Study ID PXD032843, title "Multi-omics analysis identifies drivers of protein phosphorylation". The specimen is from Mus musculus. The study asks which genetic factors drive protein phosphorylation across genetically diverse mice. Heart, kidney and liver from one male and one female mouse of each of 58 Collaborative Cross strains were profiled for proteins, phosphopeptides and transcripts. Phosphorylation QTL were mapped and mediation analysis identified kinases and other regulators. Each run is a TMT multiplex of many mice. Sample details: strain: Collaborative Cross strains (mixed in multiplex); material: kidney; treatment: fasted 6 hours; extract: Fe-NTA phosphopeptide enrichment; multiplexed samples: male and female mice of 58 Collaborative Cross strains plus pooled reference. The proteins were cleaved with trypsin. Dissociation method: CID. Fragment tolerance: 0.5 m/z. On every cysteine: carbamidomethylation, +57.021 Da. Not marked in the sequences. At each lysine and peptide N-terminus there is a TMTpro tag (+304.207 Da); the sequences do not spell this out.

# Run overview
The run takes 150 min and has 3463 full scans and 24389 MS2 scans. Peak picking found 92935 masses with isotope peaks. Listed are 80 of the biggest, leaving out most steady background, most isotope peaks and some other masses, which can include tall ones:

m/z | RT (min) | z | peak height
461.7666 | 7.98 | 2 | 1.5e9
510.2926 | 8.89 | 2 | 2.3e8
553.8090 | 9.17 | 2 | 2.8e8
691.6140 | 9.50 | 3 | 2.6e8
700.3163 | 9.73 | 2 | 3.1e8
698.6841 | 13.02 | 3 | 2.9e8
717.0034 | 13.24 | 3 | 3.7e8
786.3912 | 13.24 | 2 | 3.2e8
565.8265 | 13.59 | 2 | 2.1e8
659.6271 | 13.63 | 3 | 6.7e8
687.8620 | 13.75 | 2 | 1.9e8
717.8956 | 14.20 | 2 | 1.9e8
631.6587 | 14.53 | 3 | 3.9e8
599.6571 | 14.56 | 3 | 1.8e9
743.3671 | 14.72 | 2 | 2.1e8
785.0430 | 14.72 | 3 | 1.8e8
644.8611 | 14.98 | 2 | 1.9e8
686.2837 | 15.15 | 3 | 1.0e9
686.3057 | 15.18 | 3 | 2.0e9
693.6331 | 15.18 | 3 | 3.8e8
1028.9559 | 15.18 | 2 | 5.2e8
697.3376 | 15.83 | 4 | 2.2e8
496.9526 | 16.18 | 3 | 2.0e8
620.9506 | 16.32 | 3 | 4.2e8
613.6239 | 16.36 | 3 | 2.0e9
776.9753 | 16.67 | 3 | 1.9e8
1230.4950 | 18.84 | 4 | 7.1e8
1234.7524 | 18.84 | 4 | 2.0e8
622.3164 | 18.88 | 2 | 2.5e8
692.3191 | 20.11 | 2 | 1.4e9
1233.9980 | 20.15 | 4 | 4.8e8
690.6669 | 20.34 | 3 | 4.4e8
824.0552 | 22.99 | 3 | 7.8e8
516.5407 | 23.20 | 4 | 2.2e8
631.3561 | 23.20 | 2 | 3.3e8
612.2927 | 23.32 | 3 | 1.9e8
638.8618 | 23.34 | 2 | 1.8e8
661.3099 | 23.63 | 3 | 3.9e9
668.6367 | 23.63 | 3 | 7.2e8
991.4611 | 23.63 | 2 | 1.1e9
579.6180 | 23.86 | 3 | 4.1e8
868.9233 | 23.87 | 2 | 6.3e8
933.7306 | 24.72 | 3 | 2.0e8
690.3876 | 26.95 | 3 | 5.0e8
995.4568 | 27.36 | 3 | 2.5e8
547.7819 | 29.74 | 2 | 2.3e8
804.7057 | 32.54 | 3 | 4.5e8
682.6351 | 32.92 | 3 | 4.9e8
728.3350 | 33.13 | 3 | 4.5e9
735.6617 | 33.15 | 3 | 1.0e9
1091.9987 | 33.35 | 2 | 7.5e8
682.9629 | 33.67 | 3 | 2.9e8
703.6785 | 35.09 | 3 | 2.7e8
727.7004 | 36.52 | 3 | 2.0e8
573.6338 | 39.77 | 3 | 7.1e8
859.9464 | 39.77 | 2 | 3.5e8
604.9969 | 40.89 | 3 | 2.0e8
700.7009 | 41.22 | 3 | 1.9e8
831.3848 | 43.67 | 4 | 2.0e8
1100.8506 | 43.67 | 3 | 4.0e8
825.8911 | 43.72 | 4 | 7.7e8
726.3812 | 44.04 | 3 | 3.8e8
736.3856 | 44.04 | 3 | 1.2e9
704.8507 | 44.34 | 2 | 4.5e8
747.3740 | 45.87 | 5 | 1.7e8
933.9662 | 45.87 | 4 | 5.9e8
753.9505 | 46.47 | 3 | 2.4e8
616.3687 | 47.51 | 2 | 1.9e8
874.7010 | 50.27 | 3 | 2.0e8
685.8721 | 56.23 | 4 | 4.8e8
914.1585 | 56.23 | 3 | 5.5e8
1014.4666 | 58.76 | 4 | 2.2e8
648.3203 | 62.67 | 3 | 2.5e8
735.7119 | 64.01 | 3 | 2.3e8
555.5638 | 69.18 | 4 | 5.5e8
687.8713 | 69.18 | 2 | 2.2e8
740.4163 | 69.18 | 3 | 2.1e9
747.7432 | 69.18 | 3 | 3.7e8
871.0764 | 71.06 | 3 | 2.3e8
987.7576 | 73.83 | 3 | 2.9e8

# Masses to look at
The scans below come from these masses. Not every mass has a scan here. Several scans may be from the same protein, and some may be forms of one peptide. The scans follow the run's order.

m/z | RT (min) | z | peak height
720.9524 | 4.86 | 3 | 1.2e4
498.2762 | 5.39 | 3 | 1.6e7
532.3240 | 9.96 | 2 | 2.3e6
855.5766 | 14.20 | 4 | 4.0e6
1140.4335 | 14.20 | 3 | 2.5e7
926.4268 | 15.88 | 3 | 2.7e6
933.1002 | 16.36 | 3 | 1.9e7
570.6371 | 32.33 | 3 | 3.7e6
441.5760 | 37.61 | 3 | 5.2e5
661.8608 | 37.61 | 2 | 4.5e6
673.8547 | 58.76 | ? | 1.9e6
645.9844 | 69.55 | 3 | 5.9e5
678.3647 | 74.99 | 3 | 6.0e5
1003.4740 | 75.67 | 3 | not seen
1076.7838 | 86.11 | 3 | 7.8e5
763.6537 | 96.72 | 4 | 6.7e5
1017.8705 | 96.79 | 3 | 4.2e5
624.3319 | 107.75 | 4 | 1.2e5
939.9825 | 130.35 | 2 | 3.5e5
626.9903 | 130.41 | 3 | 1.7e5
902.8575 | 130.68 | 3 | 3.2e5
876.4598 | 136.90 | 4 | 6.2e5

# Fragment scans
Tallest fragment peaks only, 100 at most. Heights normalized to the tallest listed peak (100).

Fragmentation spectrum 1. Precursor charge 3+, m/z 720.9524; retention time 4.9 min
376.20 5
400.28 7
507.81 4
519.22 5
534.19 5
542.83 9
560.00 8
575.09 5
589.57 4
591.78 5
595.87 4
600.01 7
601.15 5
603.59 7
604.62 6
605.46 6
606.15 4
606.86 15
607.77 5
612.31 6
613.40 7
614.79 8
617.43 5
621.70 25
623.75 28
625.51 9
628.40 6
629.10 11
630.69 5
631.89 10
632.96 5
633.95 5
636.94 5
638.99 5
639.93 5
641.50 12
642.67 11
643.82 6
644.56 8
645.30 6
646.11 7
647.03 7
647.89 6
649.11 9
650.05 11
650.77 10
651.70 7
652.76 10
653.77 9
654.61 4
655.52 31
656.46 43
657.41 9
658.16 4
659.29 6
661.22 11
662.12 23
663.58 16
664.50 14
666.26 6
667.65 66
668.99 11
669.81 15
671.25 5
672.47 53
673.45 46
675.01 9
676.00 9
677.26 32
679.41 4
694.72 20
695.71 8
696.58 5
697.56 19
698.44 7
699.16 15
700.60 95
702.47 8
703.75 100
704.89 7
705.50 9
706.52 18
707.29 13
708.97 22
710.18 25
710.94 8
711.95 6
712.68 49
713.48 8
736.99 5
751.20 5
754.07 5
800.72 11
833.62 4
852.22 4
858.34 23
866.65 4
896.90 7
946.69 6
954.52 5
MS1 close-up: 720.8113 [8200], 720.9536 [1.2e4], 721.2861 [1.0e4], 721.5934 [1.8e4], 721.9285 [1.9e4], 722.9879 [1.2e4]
Fragment ions: nothing assigned
Top candidate: no confident match

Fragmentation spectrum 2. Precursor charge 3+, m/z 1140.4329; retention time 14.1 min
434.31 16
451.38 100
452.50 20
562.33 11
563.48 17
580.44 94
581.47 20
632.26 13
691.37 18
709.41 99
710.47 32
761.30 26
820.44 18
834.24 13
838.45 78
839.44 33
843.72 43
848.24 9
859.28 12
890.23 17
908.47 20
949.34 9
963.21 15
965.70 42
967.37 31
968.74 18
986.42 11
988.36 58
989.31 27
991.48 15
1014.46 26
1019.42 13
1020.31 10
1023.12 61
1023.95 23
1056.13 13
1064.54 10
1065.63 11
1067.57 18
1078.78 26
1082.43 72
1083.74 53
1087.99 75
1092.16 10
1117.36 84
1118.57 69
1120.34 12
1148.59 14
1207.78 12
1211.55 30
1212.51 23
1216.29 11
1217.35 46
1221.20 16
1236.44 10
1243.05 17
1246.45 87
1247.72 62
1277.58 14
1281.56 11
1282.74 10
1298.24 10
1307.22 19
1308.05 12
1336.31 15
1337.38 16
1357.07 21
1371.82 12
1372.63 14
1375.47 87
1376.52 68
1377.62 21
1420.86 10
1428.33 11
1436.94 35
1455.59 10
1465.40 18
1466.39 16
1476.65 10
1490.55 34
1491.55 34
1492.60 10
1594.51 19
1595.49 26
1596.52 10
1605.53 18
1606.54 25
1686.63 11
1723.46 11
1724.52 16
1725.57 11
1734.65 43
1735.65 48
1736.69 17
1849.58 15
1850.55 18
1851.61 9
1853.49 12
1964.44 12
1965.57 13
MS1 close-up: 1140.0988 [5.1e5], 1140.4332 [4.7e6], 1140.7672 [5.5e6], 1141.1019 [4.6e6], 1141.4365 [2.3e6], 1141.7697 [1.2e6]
Fragment ions:
m/z 451.38: y1 +K
m/z 580.44: y2 +E
m/z 709.41: y3 +E
m/z 838.45: y4 +E
m/z 967.37: y5 +E
m/z 1082.43: y6 +D
m/z 1211.55: y7 +E
m/z 1455.59: y9 +DE
m/z 843.72: y11(2+) +DD
m/z 965.70: y13(2+) +DE
m/z 1023.12: y14(2+) +D
m/z 434.31: b1 +E
m/z 988.36: b5
m/z 1117.36: b6 +E
m/z 1246.45: b7 +E
m/z 1375.47: b8 +E
m/z 1490.55: b9 +D
m/z 1605.53: b10 +D
m/z 1734.65: b11 +E
m/z 1849.58: b12 +D
m/z 562.33: y2-H2O
m/z 691.37: y3-H2O
m/z 820.44: y4-H2O
m/z 1064.54: y6-H2O
m/z 632.26: b3-H3PO4
m/z 761.30: b4-H3PO4
m/z 1019.42: b6-H3PO4
m/z 1148.59: b7-H3PO4
m/z 1277.58: b8-H3PO4
m/z 991.48: b14-H3PO4(2+)
m/z 1056.13: b15-H3PO4(2+)
m/z 1120.34: b16-H3PO4(2+)
m/z 1307.22: b19-H3PO4(2+)
m/z 452.50: y1 iso1
m/z 581.47: y2 iso1
m/z 710.47: y3 iso1
m/z 839.44: y4 iso1
m/z 989.31: b5 iso1
m/z 1020.31: b6-H3PO4 iso1
m/z 1212.51: y7 iso1
m/z 1376.52: b8 iso1
m/z 1491.55: b9 iso1
m/z 1735.65: b11 iso1
m/z 1850.55: b12 iso1
Top candidate: EES[Phospho]EEEEEDDEDDDEEDEEEEK
Confidence: near certain, 99%
Source protein: Protein DEK (Dek, Q7TNV0)

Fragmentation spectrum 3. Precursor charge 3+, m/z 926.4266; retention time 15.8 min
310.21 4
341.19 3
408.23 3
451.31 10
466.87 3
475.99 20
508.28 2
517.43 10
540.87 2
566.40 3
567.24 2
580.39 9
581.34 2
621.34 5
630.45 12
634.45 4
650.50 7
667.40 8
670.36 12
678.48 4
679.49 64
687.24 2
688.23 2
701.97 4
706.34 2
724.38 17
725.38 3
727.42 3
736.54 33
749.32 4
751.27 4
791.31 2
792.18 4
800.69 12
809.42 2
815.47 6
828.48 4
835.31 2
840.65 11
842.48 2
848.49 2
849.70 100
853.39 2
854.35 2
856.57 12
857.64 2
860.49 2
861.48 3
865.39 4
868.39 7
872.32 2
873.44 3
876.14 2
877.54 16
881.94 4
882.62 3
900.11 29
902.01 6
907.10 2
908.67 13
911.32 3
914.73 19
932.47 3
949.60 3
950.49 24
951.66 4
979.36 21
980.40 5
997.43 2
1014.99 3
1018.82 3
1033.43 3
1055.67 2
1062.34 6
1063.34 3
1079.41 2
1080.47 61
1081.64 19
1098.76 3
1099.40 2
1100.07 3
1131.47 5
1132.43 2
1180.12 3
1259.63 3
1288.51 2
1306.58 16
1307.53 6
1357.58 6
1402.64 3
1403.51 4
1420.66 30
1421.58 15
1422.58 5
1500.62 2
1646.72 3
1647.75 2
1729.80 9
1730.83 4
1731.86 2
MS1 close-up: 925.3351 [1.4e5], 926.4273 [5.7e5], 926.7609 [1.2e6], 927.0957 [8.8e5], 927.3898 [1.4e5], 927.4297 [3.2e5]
Fragment ions:
m/z 451.31: y1 +K
m/z 580.39: y2 +E
m/z 667.40: y3 +S
m/z 724.38: y4 +G
m/z 853.39: y5 +E
m/z 950.49: y6 +P
m/z 475.99: y6(2+)
m/z 1131.47: y7 +T[Phospho]
m/z 1357.58: y9 +PE
m/z 679.49: y9(2+)
m/z 736.54: y10(2+) +N
m/z 849.70: y12(2+) +PE
m/z 900.11: y13(2+) +T
m/z 1014.99: y15(2+) +TE
m/z 634.45: b3 +SNQ
m/z 749.32: b4 +D
m/z 979.36: b6 +TE
m/z 1080.47: b7 +T
m/z 1306.58: b9 +PE
m/z 1420.66: b10 +N
m/z 1646.72: b12 +PE
m/z 914.73: b13(2+) +T[Phospho]
m/z 932.47: y6-H2O
m/z 1033.43: y7-H3PO4
m/z 517.43: y7-H3PO4(2+)
m/z 1259.63: y9-H3PO4
m/z 630.45: y9-H3PO4(2+)
m/z 670.36: y9-H2O(2+)
m/z 687.24: y10-H3PO4(2+)
m/z 1402.64: b10-H2O
m/z 1500.62: b11-NH3
m/z 1729.80: b13-H3PO4
m/z 865.39: b13-H3PO4(2+)
m/z 800.69: y11(2+) or y12-H3PO4(2+)
m/z 581.34: y2 iso1
m/z 725.38: y4 iso1
m/z 951.66: y6 iso1
m/z 980.40: b6 iso1
m/z 1081.64: b7 iso1
m/z 1132.43: y7 iso1
m/z 1307.53: b9 iso1
m/z 1421.58: b10 iso1
m/z 1647.75: b12 iso1
m/z 1730.83: b13-H3PO4 iso1
Top candidate: SNQDTETPENPET[Phospho]PEGSEK
Confidence: near certain, 99%
Source protein: Uncharacterized protein C7orf57 homolog (Gm11992, Q5SS90)

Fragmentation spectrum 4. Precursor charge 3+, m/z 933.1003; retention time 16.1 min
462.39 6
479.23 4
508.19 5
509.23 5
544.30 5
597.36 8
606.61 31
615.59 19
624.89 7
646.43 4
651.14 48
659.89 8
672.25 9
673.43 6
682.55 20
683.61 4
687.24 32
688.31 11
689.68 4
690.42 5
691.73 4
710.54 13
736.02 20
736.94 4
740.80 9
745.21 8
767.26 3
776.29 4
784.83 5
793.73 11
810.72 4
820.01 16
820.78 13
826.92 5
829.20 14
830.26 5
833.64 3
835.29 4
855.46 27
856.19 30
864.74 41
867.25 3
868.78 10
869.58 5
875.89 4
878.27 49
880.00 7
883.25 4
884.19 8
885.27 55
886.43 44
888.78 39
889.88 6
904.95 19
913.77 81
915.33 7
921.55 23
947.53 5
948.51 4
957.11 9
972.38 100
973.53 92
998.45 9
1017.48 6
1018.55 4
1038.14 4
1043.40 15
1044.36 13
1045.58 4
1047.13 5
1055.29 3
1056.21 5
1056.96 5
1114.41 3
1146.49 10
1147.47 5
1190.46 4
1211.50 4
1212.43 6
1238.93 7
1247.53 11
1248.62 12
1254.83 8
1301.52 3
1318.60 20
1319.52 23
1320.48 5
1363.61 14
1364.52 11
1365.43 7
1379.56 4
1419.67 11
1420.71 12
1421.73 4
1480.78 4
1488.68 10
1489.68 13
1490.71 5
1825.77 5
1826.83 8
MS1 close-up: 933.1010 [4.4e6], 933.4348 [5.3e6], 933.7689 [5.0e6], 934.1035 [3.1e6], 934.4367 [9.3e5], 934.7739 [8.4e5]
Fragment ions:
m/z 687.24: y6
m/z 885.27: y8 +PT
m/z 972.38: y9 +S
m/z 1043.40: y10 +A
m/z 1211.50: y12 +PA
m/z 606.61: y12(2+)
m/z 689.68: y13(2+) +S[Phospho]
m/z 740.80: y14(2+) +T
m/z 544.30: b3 +PAA
m/z 672.25: b4 +Q
m/z 1017.48: b7 +SEE
m/z 1146.49: b8 +E
m/z 1247.53: b9 +T
m/z 1318.60: b10 +A
m/z 1419.67: b11 +T
m/z 793.73: b12(2+) +S[Phospho]
m/z 878.27: b14(2+) +PA
m/z 1825.77: b15 +A
m/z 913.77: b15(2+)
m/z 957.11: b16(2+) +S
m/z 867.25: y8-H2O
m/z 1301.52: b10-NH3
m/z 1488.68: b12-H3PO4
m/z 784.83: b12-H2O(2+)
m/z 829.20: b14-H3PO4(2+)
m/z 868.78: b14-H2O(2+)
m/z 864.74: b15-H3PO4(2+)
m/z 688.31: y6 iso1
m/z 1018.55: b7 iso1
m/z 1147.47: b8 iso1
Top candidate: PAAQSEEETATS[Phospho]PAASPTPQSAER
Confidence: near certain, 98%
Source protein: Eukaryotic translation initiation factor 3 subunit B (Eif3b, Q8JZQ9)

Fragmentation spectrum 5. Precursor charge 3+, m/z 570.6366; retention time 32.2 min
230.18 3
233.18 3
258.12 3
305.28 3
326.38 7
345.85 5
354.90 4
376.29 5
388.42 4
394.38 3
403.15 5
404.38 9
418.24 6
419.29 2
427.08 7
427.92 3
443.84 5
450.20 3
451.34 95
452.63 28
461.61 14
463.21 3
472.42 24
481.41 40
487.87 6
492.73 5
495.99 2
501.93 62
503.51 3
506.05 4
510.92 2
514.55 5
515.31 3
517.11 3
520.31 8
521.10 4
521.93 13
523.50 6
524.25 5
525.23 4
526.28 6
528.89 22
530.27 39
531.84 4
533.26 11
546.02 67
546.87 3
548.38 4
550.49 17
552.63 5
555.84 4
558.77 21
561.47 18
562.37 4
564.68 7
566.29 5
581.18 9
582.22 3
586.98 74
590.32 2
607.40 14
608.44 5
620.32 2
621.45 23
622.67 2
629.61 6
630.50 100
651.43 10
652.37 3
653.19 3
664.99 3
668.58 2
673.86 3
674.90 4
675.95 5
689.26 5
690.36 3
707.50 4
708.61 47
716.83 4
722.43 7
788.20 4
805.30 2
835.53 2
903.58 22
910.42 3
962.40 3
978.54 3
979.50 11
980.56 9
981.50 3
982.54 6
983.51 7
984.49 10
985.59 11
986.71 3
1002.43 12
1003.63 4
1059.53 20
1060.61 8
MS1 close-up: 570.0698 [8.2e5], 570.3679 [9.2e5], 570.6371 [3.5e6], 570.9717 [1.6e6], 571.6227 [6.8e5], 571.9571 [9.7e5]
Fragment ions:
m/z 451.34: y1 +K
m/z 651.43: y3 +IS
m/z 708.61: y4 +G
m/z 404.38: y5(2+) +V
m/z 581.18: y8(2+) +S[Phospho]AD
m/z 376.29: b1 +A
m/z 550.49: b3 +SS
m/z 903.58: b6 +S[Phospho]AD
m/z 1002.43: b7 +V
m/z 501.93: b7(2+)
m/z 1059.53: b8 +G
m/z 530.27: b8(2+)
m/z 586.98: b9(2+) +I
m/z 630.50: b10(2+) +S
m/z 520.31: y2-H2O
m/z 984.49: b7-H2O
m/z 481.41: b8-H3PO4(2+)
m/z 621.45: b10-H2O(2+)
m/z 652.37: y3 iso1
m/z 1060.61: b8 iso1
Top candidate: ASSS[Phospho]ADVGISK
Confidence: very likely, 90%
Other contenders: ASS[Phospho]SADVGISK - long shot, 5%
Localization is not certain.
Source protein: Erbin (Erbin, Q80TH2)

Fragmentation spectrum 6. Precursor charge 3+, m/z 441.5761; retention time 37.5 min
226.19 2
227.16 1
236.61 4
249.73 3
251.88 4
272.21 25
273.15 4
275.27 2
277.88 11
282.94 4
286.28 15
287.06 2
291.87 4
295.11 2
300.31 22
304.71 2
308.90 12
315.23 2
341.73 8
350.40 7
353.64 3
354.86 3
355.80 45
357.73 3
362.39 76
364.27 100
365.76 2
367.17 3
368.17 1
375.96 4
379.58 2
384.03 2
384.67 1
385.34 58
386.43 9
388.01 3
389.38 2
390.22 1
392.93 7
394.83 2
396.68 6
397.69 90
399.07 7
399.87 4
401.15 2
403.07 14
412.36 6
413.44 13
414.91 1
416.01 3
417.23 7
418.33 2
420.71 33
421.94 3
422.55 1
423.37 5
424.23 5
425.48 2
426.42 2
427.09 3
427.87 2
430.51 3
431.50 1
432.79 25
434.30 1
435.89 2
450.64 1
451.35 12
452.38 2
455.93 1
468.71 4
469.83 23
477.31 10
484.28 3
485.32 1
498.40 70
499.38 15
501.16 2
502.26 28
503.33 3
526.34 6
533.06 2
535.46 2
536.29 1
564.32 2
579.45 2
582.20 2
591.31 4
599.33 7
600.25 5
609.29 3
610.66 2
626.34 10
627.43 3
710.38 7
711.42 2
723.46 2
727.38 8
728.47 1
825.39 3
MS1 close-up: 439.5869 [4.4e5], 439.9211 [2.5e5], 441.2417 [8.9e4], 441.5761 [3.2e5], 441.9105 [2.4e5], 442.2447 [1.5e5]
Fragment ions:
m/z 272.21: y2 +PR
m/z 385.34: y3 +L
m/z 498.40: y4 +L
m/z 626.34: y5 +Q
m/z 723.46: y6 +P
m/z 362.39: y6(2+)
m/z 825.39: b4
m/z 413.44: b4(2+)
m/z 469.83: b5(2+) +L
m/z 502.26: b2-H3PO4
m/z 599.33: b3-H3PO4
m/z 364.27: b4-H3PO4(2+)
m/z 420.71: b5-H3PO4(2+)
m/z 477.31: b6-H3PO4(2+)
m/z 386.43: y3 iso1
m/z 499.38: y4 iso1
m/z 503.33: b2-H3PO4 iso1
m/z 627.43: y5 iso1
Top candidate: QS[Phospho]PQLLPR
Confidence: near certain, 99%
Source protein: Metaxin (Mtx3, D3YTP3)

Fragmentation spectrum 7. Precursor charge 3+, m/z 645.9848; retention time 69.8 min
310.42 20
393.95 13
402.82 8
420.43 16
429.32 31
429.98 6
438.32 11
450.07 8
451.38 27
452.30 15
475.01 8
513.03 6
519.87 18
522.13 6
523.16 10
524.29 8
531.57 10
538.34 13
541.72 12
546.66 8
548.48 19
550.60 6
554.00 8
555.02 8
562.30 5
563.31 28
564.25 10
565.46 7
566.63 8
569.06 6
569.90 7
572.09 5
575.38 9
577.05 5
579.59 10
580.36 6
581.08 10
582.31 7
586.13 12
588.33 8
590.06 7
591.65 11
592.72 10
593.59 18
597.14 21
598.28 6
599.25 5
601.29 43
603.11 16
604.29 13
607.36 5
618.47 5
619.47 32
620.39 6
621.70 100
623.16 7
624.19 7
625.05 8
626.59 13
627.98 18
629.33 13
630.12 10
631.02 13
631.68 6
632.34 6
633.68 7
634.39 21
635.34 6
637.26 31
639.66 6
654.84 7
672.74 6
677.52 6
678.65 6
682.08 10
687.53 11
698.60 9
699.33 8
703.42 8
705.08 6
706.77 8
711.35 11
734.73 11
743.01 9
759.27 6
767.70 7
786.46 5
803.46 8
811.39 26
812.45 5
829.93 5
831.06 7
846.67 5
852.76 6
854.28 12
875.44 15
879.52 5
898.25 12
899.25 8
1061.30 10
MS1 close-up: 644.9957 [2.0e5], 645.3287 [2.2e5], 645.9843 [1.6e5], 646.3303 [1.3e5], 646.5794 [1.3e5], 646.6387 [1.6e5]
Fragment ions:
m/z 601.29: y5
m/z 811.39: y7 +PL
m/z 898.25: y8 +S
m/z 450.07: y8(2+)
m/z 1061.30: y9 +Y
m/z 531.57: y9(2+)
m/z 703.42: b4
m/z 875.44: b6 +TA
m/z 519.87: b7(2+) +Y
m/z 563.31: b8(2+) +S
m/z 786.46: b5-H2O
m/z 812.45: y7 iso1
m/z 899.25: y8 iso1
Top candidate: GLEVTAYSPLGSS[Phospho]DR
Confidence: toss-up, 50%
Other contenders: GLEVTAYSPLGS[Phospho]SDR - long shot, 30%; GLEVTAYS[Phospho]PLGSSDR - long shot, 5%
Localization is not certain.
Source protein: Aldo-keto reductase family 1 member A1 (Akr1a1, Q9JII6)

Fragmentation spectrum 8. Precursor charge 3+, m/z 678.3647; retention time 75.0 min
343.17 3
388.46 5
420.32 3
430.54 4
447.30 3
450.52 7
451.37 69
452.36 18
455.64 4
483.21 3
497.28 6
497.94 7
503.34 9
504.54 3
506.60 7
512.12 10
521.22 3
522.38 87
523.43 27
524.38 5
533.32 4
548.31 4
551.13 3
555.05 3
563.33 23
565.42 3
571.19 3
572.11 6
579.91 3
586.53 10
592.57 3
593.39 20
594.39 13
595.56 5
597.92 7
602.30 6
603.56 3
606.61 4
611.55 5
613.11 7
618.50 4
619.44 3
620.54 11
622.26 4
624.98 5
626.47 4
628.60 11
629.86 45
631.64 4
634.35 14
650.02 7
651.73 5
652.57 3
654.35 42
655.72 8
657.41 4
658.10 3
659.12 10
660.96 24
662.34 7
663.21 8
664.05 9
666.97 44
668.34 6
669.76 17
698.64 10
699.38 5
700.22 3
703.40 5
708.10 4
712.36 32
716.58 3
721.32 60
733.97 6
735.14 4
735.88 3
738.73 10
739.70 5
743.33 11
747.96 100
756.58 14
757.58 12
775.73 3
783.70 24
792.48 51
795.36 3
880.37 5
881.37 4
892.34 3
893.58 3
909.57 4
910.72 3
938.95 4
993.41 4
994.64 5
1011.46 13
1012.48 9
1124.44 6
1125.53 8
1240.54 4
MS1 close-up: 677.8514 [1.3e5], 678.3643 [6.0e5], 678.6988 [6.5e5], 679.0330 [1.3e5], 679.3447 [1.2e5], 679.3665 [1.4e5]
Fragment ions:
m/z 451.37: y1 +K
m/z 522.38: y2 +A
m/z 593.39: y3 +A
m/z 909.57: y6 +DNS
m/z 512.12: y7(2+) +L
m/z 420.32: b1 +D
m/z 533.32: b2 +L
m/z 1011.46: b6
m/z 620.54: b8(2+) +LD
m/z 721.32: b10(2+) +NS
m/z 756.58: b11(2+) +A
m/z 602.30: b3-H3PO4
m/z 699.38: b4-H3PO4
m/z 628.60: b9-H3PO4(2+)
m/z 743.33: b12-H3PO4(2+)
m/z 452.36: y1 iso1
m/z 523.43: y2 iso1
m/z 1012.48: b6 iso1
Top candidate: DLS[Phospho]PTLLDNSAAK
Confidence: near certain, 98%
Source protein: CTTNBP2 N-terminal-like protein (Cttnbp2nl, Q99LJ0)

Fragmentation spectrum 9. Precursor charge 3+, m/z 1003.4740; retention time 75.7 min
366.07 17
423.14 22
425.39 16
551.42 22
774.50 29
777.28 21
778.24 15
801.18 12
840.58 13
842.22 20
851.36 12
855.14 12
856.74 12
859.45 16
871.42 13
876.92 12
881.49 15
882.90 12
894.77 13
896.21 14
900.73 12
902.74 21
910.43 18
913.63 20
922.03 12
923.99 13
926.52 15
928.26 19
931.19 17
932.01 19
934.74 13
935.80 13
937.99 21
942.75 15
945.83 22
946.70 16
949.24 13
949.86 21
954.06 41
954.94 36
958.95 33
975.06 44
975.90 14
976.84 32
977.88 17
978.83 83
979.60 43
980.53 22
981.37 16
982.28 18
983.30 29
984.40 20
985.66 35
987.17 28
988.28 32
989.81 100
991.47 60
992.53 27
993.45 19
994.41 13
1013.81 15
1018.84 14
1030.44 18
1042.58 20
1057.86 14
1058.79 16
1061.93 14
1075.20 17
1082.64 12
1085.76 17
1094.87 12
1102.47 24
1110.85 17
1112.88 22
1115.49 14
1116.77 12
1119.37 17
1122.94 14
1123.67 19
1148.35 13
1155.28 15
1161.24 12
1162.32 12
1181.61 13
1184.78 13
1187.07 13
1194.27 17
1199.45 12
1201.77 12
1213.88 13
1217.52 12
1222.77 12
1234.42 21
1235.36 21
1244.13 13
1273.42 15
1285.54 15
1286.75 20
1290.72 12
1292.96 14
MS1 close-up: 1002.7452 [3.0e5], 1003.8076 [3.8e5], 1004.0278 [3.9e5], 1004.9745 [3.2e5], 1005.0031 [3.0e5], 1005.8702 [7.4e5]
Fragment ions:
m/z 425.39: y3 +SYR
m/z 774.50: y6 +HLV
m/z 1201.77: y10
m/z 989.81: y18(2+)
m/z 1116.77: y20(2+) +S[Phospho]S
m/z 1217.52: b8
m/z 1292.96: b21(2+)
m/z 1194.27: b20-H3PO4(2+)
m/z 954.06: y17(2+) or b15(2+)
m/z 1102.47: b7 or y9
Top candidate: DEEVS[Phospho]SADISSSSEVISQHLVSYR
Confidence: toss-up, 60%
Other contenders: DEEVSS[Phospho]ADISSSSEVISQHLVSYR - long shot, 30%
Localization is not certain.
Source protein: Nucleoprotein TPR (Tpr, F6ZDS4)

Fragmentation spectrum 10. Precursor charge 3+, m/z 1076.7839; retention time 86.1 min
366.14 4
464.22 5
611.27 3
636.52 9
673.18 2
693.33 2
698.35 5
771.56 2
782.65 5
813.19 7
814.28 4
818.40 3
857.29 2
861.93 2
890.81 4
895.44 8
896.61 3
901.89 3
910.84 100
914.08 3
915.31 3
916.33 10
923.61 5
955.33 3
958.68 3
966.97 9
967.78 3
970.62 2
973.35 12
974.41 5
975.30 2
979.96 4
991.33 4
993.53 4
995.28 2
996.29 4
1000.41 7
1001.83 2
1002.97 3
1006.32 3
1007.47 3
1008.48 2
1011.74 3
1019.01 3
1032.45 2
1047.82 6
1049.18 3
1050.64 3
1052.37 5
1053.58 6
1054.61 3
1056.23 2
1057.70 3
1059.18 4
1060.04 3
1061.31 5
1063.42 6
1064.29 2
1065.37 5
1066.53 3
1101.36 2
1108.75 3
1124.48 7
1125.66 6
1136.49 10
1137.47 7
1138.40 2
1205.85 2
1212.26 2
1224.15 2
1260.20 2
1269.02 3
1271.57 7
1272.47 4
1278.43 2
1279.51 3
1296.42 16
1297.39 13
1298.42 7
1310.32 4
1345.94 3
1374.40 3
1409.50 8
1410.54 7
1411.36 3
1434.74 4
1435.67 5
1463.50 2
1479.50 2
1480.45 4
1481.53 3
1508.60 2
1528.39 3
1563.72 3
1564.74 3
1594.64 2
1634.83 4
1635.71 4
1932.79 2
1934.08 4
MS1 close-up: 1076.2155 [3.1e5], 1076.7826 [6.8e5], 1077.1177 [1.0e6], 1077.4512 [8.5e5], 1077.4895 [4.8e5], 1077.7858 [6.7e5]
Fragment ions:
m/z 464.22: y3 +CER
m/z 611.27: y4 +F
m/z 698.35: y5 +S
m/z 973.35: y7 +CD
m/z 1136.49: y8 +Y
m/z 1296.42: y9 +C
m/z 1409.50: y10 +L
m/z 1594.64: y12 +NA
m/z 895.44: b5
m/z 1124.48: b7 +TQ
m/z 1271.57: b8 +F
m/z 636.52: b8(2+)
m/z 1434.74: b9 +Y
m/z 1563.72: b10 +E
m/z 1634.83: b11 +A
m/z 910.84: b13(2+) +NA
m/z 1932.79: b14 +L
m/z 966.97: b14(2+)
m/z 955.33: y7-H2O
m/z 1278.43: y9-H2O
m/z 896.61: b5 iso1
m/z 974.41: y7 iso1
m/z 1125.66: b7 iso1
m/z 1137.47: y8 iso1
m/z 1272.47: b8 iso1
m/z 1297.39: y9 iso1
m/z 1410.54: y10 iso1
m/z 1564.74: b10 iso1
m/z 1635.71: b11 iso1
Top candidate: DDTCVTQFYEANALCYCDSFCER
Confidence: near certain, 99%
Source protein: Tubulointerstitial nephritis antigen-like (Tinag, Q9WUR0)

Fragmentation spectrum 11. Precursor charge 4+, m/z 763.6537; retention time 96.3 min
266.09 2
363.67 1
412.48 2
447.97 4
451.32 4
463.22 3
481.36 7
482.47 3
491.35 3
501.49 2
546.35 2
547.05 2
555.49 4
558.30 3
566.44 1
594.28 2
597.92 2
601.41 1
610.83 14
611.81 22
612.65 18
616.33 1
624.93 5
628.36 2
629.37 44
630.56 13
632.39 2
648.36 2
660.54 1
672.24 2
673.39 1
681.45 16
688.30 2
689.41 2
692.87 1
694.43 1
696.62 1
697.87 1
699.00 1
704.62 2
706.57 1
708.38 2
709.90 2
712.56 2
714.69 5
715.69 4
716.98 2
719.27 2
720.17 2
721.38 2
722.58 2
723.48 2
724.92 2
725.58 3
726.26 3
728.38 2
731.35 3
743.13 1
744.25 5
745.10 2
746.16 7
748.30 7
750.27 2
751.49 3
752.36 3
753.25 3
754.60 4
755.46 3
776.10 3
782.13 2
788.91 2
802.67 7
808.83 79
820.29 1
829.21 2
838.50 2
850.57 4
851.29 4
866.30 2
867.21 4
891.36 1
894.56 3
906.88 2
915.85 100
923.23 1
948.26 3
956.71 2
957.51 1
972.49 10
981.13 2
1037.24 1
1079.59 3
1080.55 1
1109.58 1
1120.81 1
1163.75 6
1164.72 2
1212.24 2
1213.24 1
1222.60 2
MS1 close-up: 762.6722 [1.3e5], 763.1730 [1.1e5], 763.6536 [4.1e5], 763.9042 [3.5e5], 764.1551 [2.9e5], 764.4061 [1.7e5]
Fragment ions:
m/z 782.13: y13(2+)
m/z 915.85: y16(2+) +PGL
m/z 610.83: y16(3+)
m/z 1079.59: y19(2+) +SQI
m/z 808.83: y22(3+) +PPA
m/z 558.30: b3 +PVG
m/z 629.37: b4 +A
m/z 894.56: b7 +PPA
m/z 611.81: b10(2+) +SQI
m/z 981.13: b17(2+)
m/z 481.36: y4-H2O
m/z 708.38: b5-H2O
m/z 482.47: y4-H2O iso1
m/z 630.56: b4 iso1
Top candidate: PVGAPPASQIPGLSDLRDS[Phospho]PNVNLPR
Confidence: very likely, 95%
Source protein: Uncharacterized protein C7orf57 homolog (Gm11992, Q5SS90)

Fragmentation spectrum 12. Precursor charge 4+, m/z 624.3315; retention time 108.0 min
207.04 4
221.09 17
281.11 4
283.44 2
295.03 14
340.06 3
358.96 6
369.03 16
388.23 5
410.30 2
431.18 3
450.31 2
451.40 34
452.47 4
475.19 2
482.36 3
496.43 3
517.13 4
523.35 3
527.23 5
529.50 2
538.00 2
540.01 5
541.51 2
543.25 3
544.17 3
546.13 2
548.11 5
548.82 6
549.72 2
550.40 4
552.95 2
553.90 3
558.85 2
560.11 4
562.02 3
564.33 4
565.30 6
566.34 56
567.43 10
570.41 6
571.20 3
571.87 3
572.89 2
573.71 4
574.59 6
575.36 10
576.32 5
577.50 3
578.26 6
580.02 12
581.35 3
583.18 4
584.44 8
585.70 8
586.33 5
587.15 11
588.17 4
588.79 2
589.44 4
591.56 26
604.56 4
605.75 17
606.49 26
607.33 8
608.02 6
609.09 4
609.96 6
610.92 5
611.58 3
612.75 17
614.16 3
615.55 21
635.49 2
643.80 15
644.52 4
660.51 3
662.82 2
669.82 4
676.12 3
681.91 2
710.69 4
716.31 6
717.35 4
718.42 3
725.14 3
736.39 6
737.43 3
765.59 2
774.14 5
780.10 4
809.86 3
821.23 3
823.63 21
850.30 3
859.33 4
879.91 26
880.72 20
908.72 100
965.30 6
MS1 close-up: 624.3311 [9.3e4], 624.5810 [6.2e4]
Fragment ions:
m/z 451.40: y1 +K
m/z 566.34: y2 +D
m/z 736.39: y4 +GL
m/z 369.03: y4(2+)
m/z 823.63: b12(2+)
m/z 879.91: b13(2+) +L
m/z 908.72: b14(2+) +G
m/z 452.47: y1 iso1
m/z 737.43: y4 iso1
Top candidate: SLSTSGES[Phospho]LYHVLGLDK
Confidence: long shot, 30%
Other contenders: SLSTS[Phospho]GESLYHVLGLDK - long shot, 30%; SLS[Phospho]TSGESLYHVLGLDK - long shot, 10%; SLST[Phospho]SGESLYHVLGLDK - long shot, 10%; something else - long shot, 20%
Localization is not certain.
Source protein: DnaJ homolog subfamily C member 5 (Dnajc5, P60904)

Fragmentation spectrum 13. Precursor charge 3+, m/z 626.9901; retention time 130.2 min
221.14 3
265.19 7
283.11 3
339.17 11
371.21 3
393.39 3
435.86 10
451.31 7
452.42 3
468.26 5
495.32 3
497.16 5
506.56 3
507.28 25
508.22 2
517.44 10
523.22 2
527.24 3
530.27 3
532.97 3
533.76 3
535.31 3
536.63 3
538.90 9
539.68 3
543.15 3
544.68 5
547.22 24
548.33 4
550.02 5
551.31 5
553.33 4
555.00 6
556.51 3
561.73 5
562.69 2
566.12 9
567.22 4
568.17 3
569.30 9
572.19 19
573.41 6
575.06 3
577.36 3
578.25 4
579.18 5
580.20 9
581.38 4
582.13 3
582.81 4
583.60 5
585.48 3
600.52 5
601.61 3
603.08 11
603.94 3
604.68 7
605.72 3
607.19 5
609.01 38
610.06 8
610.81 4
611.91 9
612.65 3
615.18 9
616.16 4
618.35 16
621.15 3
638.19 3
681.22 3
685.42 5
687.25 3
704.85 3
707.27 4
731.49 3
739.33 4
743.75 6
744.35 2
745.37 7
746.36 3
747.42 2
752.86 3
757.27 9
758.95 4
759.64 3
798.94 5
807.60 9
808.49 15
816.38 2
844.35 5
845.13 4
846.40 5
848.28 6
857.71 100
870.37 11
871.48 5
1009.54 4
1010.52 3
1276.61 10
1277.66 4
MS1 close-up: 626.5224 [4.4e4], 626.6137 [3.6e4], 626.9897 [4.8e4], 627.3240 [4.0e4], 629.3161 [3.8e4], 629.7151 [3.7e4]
Fragment ions:
m/z 265.19: y2 +VF
m/z 603.08: y5 +PLQ
m/z 846.40: y7 +DQ
m/z 1009.54: y8 +Y
m/z 543.15: b2 +S[Phospho]A
m/z 757.27: b4 +TL
m/z 870.37: b5 +L
m/z 435.86: b5(2+)
m/z 517.44: b6(2+) +Y
m/z 1276.61: b8 +DQ
m/z 857.71: b12(2+)
m/z 739.33: b4-H2O
m/z 603.94: y5 iso1
m/z 871.48: b5 iso1
m/z 1010.52: y8 iso1
m/z 1277.66: b8 iso1
Top candidate: S[Phospho]ATLLYDQPLQVF
Confidence: toss-up, 50%
Other contenders: SAT[Phospho]LLYDQPLQVF - long shot, 35%
Localization is not certain.
Source protein: Erbin (Erbin, Q80TH2)

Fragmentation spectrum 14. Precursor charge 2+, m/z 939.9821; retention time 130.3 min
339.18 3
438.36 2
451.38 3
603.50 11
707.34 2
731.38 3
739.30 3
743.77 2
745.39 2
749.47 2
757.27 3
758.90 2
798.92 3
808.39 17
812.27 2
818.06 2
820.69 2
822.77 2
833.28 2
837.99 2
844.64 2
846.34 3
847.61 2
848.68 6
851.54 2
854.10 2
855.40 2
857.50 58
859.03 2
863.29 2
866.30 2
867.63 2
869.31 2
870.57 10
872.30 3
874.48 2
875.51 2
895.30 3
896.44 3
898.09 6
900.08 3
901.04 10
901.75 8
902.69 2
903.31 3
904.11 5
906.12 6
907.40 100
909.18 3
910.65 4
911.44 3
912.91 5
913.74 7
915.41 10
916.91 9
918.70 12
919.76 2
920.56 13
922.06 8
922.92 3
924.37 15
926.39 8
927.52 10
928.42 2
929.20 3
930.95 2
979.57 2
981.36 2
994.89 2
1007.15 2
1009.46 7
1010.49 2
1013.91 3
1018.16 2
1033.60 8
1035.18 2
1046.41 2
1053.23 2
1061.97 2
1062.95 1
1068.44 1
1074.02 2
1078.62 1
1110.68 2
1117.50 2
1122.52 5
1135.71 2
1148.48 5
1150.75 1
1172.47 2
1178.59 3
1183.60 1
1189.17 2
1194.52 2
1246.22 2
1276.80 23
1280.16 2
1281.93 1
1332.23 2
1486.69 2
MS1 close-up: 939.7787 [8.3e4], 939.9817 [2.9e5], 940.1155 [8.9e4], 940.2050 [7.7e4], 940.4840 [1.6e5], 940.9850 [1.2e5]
Fragment ions:
m/z 603.50: y5
m/z 731.38: y6 +Q
m/z 1009.46: y8 +YD
m/z 1122.52: y9 +L
m/z 870.57: b5
m/z 1033.60: b6 +Y
m/z 1148.48: b7 +D
m/z 1276.80: b8 +Q
m/z 1486.69: b10 +PL
m/z 739.30: b4-H2O
m/z 1178.59: b8-H3PO4
m/z 1010.49: y8 iso1
Top candidate: S[Phospho]ATLLYDQPLQVF
Confidence: toss-up, 45%
Other contenders: SAT[Phospho]LLYDQPLQVF - long shot, 30%; something else - long shot, 25%
Localization is not certain.
Source protein: Erbin (Erbin, Q80TH2), if the peptide is right

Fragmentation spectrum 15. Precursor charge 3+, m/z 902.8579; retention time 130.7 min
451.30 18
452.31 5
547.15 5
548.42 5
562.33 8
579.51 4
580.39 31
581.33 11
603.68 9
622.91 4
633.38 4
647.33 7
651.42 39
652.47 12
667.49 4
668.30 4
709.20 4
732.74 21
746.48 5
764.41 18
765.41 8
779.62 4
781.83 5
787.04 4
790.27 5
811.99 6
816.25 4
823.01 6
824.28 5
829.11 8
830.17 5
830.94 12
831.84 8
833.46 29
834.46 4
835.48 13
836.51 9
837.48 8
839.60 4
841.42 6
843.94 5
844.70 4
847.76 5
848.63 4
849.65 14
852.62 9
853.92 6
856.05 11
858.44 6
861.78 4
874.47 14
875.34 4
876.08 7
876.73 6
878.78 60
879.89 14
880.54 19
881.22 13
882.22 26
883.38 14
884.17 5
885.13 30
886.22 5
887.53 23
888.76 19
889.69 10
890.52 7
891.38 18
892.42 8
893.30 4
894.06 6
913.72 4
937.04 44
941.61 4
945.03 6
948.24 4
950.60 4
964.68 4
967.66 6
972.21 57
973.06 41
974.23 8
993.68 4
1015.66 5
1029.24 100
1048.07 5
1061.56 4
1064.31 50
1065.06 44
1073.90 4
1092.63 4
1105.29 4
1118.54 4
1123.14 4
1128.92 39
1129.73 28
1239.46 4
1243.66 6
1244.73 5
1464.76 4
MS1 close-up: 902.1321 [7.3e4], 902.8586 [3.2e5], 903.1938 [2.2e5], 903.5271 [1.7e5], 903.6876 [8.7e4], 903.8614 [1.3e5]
Fragment ions:
m/z 451.30: y1 +K
m/z 580.39: y2 +E
m/z 651.42: y3 +A
m/z 764.41: y4 +L
m/z 835.48: y5 +A
m/z 1092.63: b7
m/z 603.68: b8(2+) +L
m/z 732.74: b10(2+) +EE
m/z 830.94: b12(2+) +PV
m/z 972.21: b15(2+) +VLA
m/z 1064.31: b17(2+) +LA
m/z 1128.92: b18(2+) +E
m/z 562.33: y2-H2O
m/z 633.38: y3-H2O
m/z 746.48: y4-H2O
m/z 452.31: y1 iso1
m/z 581.33: y2 iso1
m/z 652.47: y3 iso1
Top candidate: HPDEPVLLEEPVVLALAEK
Confidence: near certain, 99%
Source protein: Aldo-keto reductase family 1 member A1 (Akr1a1, Q9JII6)

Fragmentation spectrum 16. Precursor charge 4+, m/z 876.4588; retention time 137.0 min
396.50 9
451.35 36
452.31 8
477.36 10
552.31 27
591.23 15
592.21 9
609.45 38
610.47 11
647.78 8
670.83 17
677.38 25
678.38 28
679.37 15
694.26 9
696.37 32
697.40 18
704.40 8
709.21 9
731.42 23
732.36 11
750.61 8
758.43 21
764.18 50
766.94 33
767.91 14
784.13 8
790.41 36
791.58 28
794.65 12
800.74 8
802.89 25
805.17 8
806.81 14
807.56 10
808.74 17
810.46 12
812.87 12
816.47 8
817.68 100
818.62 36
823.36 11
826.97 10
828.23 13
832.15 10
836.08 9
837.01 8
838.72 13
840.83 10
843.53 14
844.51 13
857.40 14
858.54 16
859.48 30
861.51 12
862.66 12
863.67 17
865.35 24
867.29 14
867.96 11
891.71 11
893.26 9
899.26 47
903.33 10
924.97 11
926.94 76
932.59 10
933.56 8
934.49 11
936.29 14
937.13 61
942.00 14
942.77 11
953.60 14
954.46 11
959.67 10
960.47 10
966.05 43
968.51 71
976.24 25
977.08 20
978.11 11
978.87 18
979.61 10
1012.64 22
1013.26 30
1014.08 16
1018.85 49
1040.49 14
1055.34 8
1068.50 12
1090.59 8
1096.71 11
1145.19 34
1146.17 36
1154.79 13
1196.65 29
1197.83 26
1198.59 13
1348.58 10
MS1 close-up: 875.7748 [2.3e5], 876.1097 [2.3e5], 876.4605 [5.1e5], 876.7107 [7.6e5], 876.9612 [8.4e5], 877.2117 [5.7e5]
Fragment ions:
m/z 451.35: y1 +K
m/z 552.31: y2 +T
m/z 609.45: y3 +G
m/z 696.37: y4 +S
m/z 677.38: b4
m/z 790.41: b5 +L
m/z 953.60: b6 +Y
m/z 1068.50: b7 +D
m/z 1196.65: b8 +Q
m/z 1012.64: b16(2+)
m/z 678.38: y4-H2O
m/z 1090.59: b18-H3PO4(2+)
m/z 452.31: y1 iso1
m/z 610.47: y3 iso1
m/z 697.40: y4 iso1
m/z 954.46: b6 iso1
m/z 1197.83: b8 iso1
Top candidate: SATLLYDQPLQVFTAAS[Phospho]SSSELLSGTK
Confidence: long shot, 30%
Other contenders: SATLLYDQPLQVFTAASS[Phospho]SSELLSGTK - long shot, 25%; SATLLYDQPLQVFTAASSS[Phospho]SELLSGTK - long shot, 15%; SATLLYDQPLQVFTAASSSS[Phospho]ELLSGTK - long shot, 10%; something else - long shot, 20%
Localization is not certain.
Source protein: Erbin (Erbin, Q80TH2)

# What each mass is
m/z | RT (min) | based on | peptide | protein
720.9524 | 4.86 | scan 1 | unknown | -
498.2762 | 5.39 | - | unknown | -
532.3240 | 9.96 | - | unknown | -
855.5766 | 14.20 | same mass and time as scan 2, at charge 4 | EES[Phospho]EEEEEDDEDDDEEDEEEEK | Dek
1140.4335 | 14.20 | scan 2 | EES[Phospho]EEEEEDDEDDDEEDEEEEK | Dek
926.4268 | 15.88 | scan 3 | SNQDTETPENPET[Phospho]PEGSEK | Gm11992
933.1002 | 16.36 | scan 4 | PAAQSEEETATS[Phospho]PAASPTPQSAER | Eif3b
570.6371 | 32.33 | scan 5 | ASSS[Phospho]ADVGISK (site uncertain) | Erbin
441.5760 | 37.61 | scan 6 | QS[Phospho]PQLLPR | Mtx3
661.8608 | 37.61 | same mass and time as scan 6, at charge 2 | QS[Phospho]PQLLPR | Mtx3
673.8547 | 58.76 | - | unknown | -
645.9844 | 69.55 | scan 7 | GLEVTAYSPLGSS[Phospho]DR (site uncertain) | Akr1a1
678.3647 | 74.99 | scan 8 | DLS[Phospho]PTLLDNSAAK | Cttnbp2nl
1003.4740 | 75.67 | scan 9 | DEEVS[Phospho]SADISSSSEVISQHLVSYR (site uncertain) | Tpr
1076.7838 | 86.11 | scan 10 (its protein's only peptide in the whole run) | DDTCVTQFYEANALCYCDSFCER | Tinag (rests on one peptide)
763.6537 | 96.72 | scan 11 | PVGAPPASQIPGLSDLRDS[Phospho]PNVNLPR | Gm11992
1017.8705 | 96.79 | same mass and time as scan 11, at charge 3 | PVGAPPASQIPGLSDLRDS[Phospho]PNVNLPR | Gm11992
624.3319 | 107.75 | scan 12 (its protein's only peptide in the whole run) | SLSTSGES[Phospho]LYHVLGLDK (site uncertain) | Dnajc5 (rests on one peptide)
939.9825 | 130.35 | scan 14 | S[Phospho]ATLLYDQPLQVF (only a guess) | Erbin, if the peptide is right
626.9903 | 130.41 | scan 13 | S[Phospho]ATLLYDQPLQVF (site uncertain) | Erbin
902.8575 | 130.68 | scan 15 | HPDEPVLLEEPVVLALAEK | Akr1a1
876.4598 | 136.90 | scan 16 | SATLLYDQPLQVFTAAS[Phospho]SSSELLSGTK (site uncertain) | Erbin

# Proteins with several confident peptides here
- Scans 3 and 11: 2 peptides of Uncharacterized protein C7orf57 homolog (Gm11992, Q5SS90). These scans cover residues 32-57 and 255-273 of its 291 residues.
- Scans 5, 13 and 16: 3 peptides of Erbin (Erbin, Q80TH2). These scans cover residues 838-848 and 912-938 of its 1402 residues. Scan 14 may belong here too.
- Scans 7 and 15: 2 peptides of Aldo-keto reductase family 1 member A1 (Akr1a1, Q9JII6). These scans cover residues 204-218 and 222-240 of its 325 residues.